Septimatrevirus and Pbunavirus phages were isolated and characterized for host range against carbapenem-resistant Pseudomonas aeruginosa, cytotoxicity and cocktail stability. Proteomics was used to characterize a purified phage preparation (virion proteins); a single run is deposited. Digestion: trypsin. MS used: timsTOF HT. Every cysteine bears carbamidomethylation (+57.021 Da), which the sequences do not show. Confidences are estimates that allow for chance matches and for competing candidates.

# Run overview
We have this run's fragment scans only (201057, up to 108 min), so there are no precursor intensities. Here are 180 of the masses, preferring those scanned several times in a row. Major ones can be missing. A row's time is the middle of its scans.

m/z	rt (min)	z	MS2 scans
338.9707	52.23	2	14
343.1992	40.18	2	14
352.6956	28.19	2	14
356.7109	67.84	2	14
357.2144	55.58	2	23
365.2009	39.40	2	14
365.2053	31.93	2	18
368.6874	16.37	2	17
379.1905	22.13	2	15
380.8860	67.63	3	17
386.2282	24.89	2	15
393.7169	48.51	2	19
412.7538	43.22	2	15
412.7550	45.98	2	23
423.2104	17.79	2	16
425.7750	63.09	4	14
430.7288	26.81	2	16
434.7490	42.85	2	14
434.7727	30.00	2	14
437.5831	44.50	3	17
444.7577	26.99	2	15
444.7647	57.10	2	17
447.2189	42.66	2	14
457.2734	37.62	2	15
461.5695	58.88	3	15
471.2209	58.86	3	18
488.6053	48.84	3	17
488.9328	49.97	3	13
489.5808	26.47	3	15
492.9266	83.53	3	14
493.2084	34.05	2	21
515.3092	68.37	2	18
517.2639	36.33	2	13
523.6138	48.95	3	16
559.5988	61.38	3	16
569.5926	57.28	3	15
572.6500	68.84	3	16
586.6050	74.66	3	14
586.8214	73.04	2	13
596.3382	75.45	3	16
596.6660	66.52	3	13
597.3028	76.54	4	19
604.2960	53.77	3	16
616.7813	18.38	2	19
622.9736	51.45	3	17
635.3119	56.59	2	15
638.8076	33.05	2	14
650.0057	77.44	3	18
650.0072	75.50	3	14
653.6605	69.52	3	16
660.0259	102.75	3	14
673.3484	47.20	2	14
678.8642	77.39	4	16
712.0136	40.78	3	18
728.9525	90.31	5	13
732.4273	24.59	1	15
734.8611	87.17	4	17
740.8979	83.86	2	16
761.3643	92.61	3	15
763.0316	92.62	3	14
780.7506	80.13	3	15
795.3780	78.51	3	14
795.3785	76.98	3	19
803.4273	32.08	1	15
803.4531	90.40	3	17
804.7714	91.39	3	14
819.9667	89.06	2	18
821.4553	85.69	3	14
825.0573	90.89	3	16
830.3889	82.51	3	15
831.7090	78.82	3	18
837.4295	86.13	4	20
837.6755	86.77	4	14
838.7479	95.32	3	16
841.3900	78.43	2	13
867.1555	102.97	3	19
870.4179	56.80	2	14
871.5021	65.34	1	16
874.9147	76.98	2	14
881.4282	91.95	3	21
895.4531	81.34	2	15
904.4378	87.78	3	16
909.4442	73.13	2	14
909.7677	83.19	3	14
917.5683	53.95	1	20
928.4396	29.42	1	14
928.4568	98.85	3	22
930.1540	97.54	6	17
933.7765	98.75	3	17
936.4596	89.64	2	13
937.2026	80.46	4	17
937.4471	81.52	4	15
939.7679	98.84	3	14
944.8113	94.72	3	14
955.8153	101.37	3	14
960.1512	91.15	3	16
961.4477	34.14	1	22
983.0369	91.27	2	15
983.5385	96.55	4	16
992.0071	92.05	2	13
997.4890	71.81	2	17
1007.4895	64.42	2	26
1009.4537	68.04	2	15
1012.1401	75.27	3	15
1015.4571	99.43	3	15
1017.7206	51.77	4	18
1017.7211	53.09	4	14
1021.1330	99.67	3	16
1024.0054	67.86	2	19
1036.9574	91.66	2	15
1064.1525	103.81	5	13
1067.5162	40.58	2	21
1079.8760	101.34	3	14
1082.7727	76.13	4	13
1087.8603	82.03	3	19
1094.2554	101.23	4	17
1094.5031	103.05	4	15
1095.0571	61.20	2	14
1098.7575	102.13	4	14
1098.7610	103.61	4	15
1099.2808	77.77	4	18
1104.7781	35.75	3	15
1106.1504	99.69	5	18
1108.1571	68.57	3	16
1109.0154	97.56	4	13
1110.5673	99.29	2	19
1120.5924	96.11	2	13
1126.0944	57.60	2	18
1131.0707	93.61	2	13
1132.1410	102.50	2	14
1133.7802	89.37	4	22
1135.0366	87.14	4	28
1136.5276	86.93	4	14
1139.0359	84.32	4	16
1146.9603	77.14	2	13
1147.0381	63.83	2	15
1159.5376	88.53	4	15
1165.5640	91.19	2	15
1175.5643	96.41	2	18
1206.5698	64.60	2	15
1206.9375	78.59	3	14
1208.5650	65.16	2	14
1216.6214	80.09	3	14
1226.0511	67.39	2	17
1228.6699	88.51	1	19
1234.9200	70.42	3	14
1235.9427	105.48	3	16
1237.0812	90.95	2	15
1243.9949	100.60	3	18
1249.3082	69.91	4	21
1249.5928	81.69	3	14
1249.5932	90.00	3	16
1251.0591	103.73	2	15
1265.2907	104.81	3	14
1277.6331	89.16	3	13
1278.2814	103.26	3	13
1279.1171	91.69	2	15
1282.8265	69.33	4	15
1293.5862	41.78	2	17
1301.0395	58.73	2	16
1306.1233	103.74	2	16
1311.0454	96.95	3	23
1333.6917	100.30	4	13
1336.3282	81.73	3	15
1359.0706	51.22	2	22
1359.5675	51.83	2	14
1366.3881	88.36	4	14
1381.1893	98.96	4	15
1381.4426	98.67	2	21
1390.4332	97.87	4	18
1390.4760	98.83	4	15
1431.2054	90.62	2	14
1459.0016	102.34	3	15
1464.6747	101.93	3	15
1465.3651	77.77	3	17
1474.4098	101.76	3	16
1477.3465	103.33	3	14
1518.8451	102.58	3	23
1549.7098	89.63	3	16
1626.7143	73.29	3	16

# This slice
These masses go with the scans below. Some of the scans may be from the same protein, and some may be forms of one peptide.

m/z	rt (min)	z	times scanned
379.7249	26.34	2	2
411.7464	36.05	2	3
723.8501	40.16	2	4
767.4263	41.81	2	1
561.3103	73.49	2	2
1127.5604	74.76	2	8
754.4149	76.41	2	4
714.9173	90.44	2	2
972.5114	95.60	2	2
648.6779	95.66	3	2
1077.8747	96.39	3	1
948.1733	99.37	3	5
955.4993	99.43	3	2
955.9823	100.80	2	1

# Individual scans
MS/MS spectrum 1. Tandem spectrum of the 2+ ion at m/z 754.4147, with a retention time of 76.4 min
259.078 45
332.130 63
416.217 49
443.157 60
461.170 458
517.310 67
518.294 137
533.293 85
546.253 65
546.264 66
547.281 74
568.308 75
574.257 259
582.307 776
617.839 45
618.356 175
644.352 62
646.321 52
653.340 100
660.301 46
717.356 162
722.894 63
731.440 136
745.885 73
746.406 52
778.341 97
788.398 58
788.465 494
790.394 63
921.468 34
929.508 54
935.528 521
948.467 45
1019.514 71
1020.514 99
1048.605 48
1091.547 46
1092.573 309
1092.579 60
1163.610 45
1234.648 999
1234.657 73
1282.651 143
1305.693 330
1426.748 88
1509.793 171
Leading candidate: TLVGFKPDAYAAALA (confidence 0.60); alternatively something unlisted (confidence 0.40)
Peak identities: b_5 = 518.294, b_9 = 929.508, b_10 = 1092.573, b_11 = 1163.610, b_11^2+ = 582.307, b_12 = 1234.648, b_12^2+ = 617.839, b_13 = 1305.693, b_13^2+ = 653.340, b_13-H2O^2+ = 644.352, p-NH3^2+ = 745.885

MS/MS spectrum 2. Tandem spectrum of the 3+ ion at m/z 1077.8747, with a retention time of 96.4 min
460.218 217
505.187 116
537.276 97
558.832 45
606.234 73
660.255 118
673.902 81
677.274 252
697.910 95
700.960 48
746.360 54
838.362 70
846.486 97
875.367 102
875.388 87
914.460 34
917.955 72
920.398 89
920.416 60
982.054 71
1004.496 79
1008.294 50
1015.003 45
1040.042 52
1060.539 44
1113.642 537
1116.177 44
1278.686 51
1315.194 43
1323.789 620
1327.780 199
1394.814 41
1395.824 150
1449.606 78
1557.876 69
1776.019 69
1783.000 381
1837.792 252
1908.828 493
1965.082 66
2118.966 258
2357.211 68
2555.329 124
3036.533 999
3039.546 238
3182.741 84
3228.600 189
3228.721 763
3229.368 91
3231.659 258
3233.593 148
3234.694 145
Leading candidate: MGNAMTAPTPYDAQPQYAPIPGLPLVSQFR (confidence 0.90)
Peak identities: y_4 = 537.276, y_7 = 846.486, y_10 = 1113.642, y_12 = 1323.789, y_13 = 1394.814, y_13^2+ = 697.910, y_14 = 1557.876, y_16 = 1783.000, y_21 = 2357.211, y_23 = 2555.329, b_5 = 505.187, b_6 = 606.234, b_7 = 677.274, b_9 = 875.367, b_14 = 1449.606, b_17 = 1837.792, b_18 = 1908.828, b_20 = 2118.966, y_18-NH3 = 1965.082, y_19-H2O^2+ = 1040.042, b_7-NH3 = 660.255, PQYA internal = 460.218

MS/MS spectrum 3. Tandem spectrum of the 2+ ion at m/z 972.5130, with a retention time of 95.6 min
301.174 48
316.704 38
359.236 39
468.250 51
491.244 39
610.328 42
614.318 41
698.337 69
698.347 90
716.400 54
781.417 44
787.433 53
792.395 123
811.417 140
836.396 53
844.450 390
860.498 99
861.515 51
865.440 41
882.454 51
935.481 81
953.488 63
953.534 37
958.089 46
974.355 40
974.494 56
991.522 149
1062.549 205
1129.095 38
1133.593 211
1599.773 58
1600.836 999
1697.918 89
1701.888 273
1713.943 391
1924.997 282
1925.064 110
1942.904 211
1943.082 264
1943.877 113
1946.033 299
Leading candidate: ELTPEQLAAFGAELDALR (confidence 0.99)
Peak identities: y_3 = 359.236, y_6 = 716.400, y_7 = 787.433, y_8 = 844.450, y_9 = 991.522, y_10 = 1062.549, y_11 = 1133.593, y_15 = 1600.836, y_16 = 1701.888, b_6 = 698.337, b_7 = 811.417, b_8 = 882.454, b_9 = 953.488, y_9-NH3 = 974.494, y_15-NH3^2+ = 792.395, b_8-NH3 = 865.440, b_9-H2O = 935.481

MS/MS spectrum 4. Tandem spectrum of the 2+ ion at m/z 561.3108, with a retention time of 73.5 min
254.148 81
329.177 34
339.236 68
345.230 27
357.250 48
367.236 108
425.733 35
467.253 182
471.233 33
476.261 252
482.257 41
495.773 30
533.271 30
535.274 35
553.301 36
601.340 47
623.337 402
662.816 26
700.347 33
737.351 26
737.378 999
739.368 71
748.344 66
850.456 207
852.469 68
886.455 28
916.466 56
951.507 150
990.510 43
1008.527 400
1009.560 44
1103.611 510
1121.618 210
Leading candidate: IGTINFMGIR (confidence 0.99)
Peak identities: y_3 = 345.230, y_4 = 476.261, y_5 = 623.337, y_6 = 737.378, y_7 = 850.456, y_7^2+ = 425.733, y_8 = 951.507, y_9 = 1008.527, y_8-H2O^2+ = 467.253, y_9-H2O = 990.510, y_9-H2O^2+ = 495.773, b_3-H2O = 254.148, b_4-H2O = 367.236, b_5-NH3 = 482.257, p = 1121.618

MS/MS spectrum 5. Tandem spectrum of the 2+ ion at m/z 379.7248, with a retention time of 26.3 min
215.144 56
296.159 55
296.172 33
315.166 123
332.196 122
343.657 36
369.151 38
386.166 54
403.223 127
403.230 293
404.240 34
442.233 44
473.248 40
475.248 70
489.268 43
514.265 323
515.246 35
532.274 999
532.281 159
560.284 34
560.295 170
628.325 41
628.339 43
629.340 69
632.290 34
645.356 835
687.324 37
Leading candidate: LLEAQGK (confidence 0.90)
Peak identities: y_3 = 332.196, y_4 = 403.230, y_5 = 532.274, y_6 = 645.356, y_3-NH3 = 315.166, y_5-H2O = 514.265, y_5-NH3 = 515.246, y_6-NH3 = 628.325, EAQG internal = 386.166, LEAQ internal = 442.233

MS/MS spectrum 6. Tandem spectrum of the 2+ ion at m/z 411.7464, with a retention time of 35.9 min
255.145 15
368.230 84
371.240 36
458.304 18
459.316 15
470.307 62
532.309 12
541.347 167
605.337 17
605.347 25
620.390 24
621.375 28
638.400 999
Leading candidate: SPPAVVPR (confidence 0.99)
Peak identities: y_3 = 371.240, y_4 = 470.307, y_5 = 541.347, y_6 = 638.400, y_7^2+ = 368.230, y_2-NH3 = 255.145, y_6-NH3 = 621.375

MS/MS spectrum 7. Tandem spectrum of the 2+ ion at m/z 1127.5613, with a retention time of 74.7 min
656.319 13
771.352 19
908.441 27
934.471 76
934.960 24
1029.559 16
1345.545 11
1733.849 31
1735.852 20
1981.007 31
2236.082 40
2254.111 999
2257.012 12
Leading candidate: TGDLPTADDPLELTNENTPLK (confidence 0.90)
Peak identities: y_9 = 1029.559, y_17^2+ = 934.471, y_18 = 1981.007, b_7 = 656.319, b_8 = 771.352, p = 2254.111

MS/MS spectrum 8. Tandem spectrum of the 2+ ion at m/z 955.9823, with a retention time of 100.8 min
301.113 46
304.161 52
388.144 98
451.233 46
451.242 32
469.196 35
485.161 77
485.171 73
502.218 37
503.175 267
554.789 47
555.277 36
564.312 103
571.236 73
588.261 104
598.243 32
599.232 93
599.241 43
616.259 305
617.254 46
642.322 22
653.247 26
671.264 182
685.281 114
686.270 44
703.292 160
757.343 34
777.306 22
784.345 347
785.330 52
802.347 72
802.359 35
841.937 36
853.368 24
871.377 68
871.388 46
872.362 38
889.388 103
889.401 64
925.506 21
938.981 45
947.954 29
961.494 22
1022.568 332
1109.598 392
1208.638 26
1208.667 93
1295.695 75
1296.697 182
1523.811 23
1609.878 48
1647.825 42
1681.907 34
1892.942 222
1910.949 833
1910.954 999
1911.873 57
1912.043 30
Leading candidate: NDASDISVSPFTLLFER (confidence 0.99)
Peak identities: y_2 = 304.161, y_3 = 451.233, y_4 = 564.312, y_7 = 925.506, y_8 = 1022.568, y_9 = 1109.598, y_10 = 1208.667, y_11 = 1295.695, y_13 = 1523.811, y_15 = 1681.907, b_3 = 301.113, b_4 = 388.144, b_5 = 503.175, b_6 = 616.259, b_7 = 703.292, b_8 = 802.359, b_9 = 889.388, b_5-H2O = 485.161, b_6-H2O = 598.243, b_6-NH3 = 599.232, b_7-H2O = 685.281, b_7-NH3 = 686.270, b_8-H2O = 784.345, b_8-NH3 = 785.330, b_9-H2O = 871.377, b_9-NH3 = 872.362, a_6 = 588.261, p = 1910.949

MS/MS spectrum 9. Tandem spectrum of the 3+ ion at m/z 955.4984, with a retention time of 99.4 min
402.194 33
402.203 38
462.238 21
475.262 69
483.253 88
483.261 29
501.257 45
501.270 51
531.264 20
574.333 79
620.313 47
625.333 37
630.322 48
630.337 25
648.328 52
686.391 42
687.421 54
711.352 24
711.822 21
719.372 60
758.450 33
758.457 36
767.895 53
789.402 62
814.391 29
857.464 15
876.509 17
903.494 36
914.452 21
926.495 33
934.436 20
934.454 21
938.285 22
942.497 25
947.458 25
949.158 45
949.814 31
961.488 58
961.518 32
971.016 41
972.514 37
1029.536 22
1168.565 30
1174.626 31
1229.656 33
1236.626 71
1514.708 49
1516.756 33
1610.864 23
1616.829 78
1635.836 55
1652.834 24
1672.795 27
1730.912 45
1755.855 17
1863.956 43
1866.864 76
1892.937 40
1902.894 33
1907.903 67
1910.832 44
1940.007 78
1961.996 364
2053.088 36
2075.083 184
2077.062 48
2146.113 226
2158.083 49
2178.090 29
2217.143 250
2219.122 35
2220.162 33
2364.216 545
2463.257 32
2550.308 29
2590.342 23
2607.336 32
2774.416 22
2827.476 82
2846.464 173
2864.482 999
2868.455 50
Leading candidate: VSAGSVFAALPLNVGETIDDQALVQATR, carrying a sodium ion in place of a proton (+21.982 Da) at an undetermined site (confidence 0.90)
Peak identities: y_4 = 475.262, y_5 = 574.333, y_6 = 687.421, y_7 = 758.450, y_11 = 1229.656, y_18 = 1961.996, y_19 = 2075.083, y_20 = 2146.113, y_21 = 2217.143, y_22 = 2364.216, y_23 = 2463.257, y_24 = 2550.308, y_25 = 2607.336, b_5 = 402.194, b_6 = 501.270, b_7 = 648.328, b_8 = 719.372, b_10 = 903.494, b_17 = 1635.836, b_19 = 1863.956, b_22 = 2178.090, y_19-NH3^2+ = 1029.536, y_25-NH3 = 2590.342, b_6-H2O = 483.253, b_7-H2O = 630.322, b_16-H2O = 1516.756, b_18-H2O = 1730.912, p-NH3^3+ = 949.814, p = 2864.482

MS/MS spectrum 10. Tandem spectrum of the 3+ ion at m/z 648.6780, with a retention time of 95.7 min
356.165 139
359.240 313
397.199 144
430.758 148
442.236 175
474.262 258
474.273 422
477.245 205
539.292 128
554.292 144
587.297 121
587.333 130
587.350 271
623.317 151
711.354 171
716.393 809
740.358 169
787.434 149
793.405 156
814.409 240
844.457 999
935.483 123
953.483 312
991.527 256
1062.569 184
Same neutral mass as scan 3, at another charge and at about the same time. Recurring here: scan 3's b_9, y_3, y_6, y_7, y_8, y_9 and y_10.
Leading candidate: ELTPEQLAAFGAELDALR (confidence 0.90)
Peak identities: y_3 = 359.240, y_4 = 474.262, y_5 = 587.350, y_6 = 716.393, y_7 = 787.434, y_8 = 844.457, y_9 = 991.527, y_10 = 1062.569, b_9 = 953.483, b_7-H2O = 793.405, b_9-H2O = 935.483

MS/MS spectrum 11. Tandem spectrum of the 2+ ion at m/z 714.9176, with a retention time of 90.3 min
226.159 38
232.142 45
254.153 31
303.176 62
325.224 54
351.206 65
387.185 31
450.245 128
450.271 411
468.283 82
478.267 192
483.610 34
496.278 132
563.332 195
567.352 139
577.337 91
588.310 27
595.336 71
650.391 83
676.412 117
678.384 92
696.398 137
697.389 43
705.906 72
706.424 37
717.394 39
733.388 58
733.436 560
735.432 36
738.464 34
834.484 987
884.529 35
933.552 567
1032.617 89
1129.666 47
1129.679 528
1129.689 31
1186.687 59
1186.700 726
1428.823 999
Leading candidate: ELGPVVTGLLFAGR (confidence 0.99)
Peak identities: y_2 = 232.142, y_3 = 303.176, y_4 = 450.245, y_5 = 563.332, y_6 = 676.412, y_7 = 733.436, y_8 = 834.484, y_9 = 933.552, y_10 = 1032.617, y_11 = 1129.679, y_12 = 1186.700, y_13^2+ = 650.391, b_5 = 496.278, b_6 = 595.336, b_7 = 696.398, b_5-H2O = 478.267, b_6-H2O = 577.337, b_7-H2O = 678.384, a_5 = 468.283, a_6 = 567.352, p-H2O^2+ = 705.906, p = 1428.823

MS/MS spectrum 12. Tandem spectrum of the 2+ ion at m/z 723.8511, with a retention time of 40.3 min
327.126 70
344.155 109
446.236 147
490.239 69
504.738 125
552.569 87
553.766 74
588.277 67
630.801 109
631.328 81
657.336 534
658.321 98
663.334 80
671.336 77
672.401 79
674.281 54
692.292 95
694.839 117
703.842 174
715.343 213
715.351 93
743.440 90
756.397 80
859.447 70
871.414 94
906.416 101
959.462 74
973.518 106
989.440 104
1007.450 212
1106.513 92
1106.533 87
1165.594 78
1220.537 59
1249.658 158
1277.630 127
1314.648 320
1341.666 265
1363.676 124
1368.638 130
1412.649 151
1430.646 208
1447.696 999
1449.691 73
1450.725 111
Leading candidate: no confident match

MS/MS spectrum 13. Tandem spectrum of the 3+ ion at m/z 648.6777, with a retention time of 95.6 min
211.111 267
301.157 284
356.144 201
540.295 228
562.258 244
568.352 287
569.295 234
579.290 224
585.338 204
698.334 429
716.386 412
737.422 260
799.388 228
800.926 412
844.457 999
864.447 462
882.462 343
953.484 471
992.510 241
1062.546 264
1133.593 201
The same neutral mass as scan 3, in a different charge state and at about the same time. Shared peaks include scan 3's b_6, b_8, b_9, y_6, y_8, y_10 and y_11.
Leading candidate: ELTPEQLAAFGAELDALR (confidence 0.90)
Peak identities: y_6 = 716.386, y_8 = 844.457, y_10 = 1062.546, y_11 = 1133.593, y_15^2+ = 800.926, b_6 = 698.334, b_8 = 882.462, b_9 = 953.484, b_8-H2O = 864.447

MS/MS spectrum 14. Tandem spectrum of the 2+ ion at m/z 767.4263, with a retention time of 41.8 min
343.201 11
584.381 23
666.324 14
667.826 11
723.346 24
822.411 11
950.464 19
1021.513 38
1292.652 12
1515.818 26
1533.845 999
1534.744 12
Leading candidate: KIATVAGAVGGGYAGNK (confidence 0.90)
Peak identities: y_7 = 666.324, y_8 = 723.346, y_9 = 822.411, y_11 = 950.464, y_12 = 1021.513, y_15 = 1292.652, b_6 = 584.381, p = 1533.845

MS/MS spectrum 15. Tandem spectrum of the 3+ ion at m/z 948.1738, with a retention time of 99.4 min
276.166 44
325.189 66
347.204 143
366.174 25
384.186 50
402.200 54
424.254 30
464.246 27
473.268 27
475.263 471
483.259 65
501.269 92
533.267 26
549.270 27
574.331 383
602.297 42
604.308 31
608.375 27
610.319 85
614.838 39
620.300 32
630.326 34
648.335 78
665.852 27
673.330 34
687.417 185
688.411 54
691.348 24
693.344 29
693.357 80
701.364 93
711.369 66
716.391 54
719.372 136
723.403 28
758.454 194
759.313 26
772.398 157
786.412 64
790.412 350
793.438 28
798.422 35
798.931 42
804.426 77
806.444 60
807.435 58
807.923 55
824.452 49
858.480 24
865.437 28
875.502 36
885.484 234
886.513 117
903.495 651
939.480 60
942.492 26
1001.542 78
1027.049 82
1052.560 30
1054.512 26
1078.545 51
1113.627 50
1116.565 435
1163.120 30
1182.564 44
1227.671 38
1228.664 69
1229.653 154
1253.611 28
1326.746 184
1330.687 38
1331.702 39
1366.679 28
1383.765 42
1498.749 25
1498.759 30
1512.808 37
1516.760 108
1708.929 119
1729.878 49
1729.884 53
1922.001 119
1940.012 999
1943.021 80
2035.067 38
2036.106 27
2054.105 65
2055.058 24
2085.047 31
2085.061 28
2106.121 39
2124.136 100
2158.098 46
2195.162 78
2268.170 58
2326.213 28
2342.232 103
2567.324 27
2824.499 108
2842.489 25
Relative to scan 9, this peptide measures about 21.97 Da lighter. The peaks in common include scan 9's b_7, b_8, b_10, y_4, y_5, y_6, y_7 and y_11. Shifted by that mass: scan 9's y_18 to 1940.012, y_20 to 2124.136, y_21 to 2195.162, y_22 to 2342.232.
Leading candidate: VSAGSVFAALPLNVGETIDDQALVQATR (confidence 0.99)
Peak identities: y_2 = 276.166, y_3 = 347.204, y_4 = 475.263, y_5 = 574.331, y_6 = 687.417, y_7 = 758.454, y_8 = 886.513, y_9 = 1001.542, y_10 = 1116.565, y_11 = 1229.653, y_12 = 1330.687, y_12^2+ = 665.852, y_14 = 1516.760, y_16 = 1729.878, y_16^2+ = 865.437, y_18 = 1940.012, y_19^2+ = 1027.049, y_20 = 2124.136, y_21 = 2195.162, y_22 = 2342.232, b_5 = 402.200, b_6 = 501.269, b_7 = 648.335, b_8 = 719.372, b_9 = 790.412, b_10 = 903.495, b_12 = 1113.627, b_13 = 1227.671, b_14 = 1326.746, b_15 = 1383.765, b_16 = 1512.808, b_21 = 2085.047, b_26 = 2567.324, y_14-H2O = 1498.749, y_18-H2O = 1922.001, y_19-H2O = 2035.067, y_20-H2O = 2106.121, y_22-NH3^2+ = 1163.120, b_5-H2O = 384.186, b_6-H2O = 483.259, b_7-H2O = 630.326, b_8-H2O = 701.364, b_9-H2O = 772.398, b_10-H2O = 885.484, b_18-H2O = 1708.929, a_10 = 875.502, p-NH3^3+ = 942.492, p = 2842.489, PLN internal = 325.189, PLNV internal = 424.254, PLNVGE internal = 610.319, y_12 M+1 = 1331.702

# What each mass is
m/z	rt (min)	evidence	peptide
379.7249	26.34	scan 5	LLEAQGK
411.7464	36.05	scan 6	SPPAVVPR
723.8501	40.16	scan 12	unassigned
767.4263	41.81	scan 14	KIATVAGAVGGGYAGNK
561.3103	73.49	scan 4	IGTINFMGIR
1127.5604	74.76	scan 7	TGDLPTADDPLELTNENTPLK
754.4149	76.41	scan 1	TLVGFKPDAYAAALA (uncertain)
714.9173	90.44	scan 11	ELGPVVTGLLFAGR
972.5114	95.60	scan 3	ELTPEQLAAFGAELDALR
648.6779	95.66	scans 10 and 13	ELTPEQLAAFGAELDALR
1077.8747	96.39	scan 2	MGNAMTAPTPYDAQPQYAPIPGLPLVSQFR
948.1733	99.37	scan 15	VSAGSVFAALPLNVGETIDDQALVQATR
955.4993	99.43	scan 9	VSAGSVFAALPLNVGETIDDQALVQATR + a sodium ion in place of a proton (+21.982 Da) (site open)
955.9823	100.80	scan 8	NDASDISVSPFTLLFER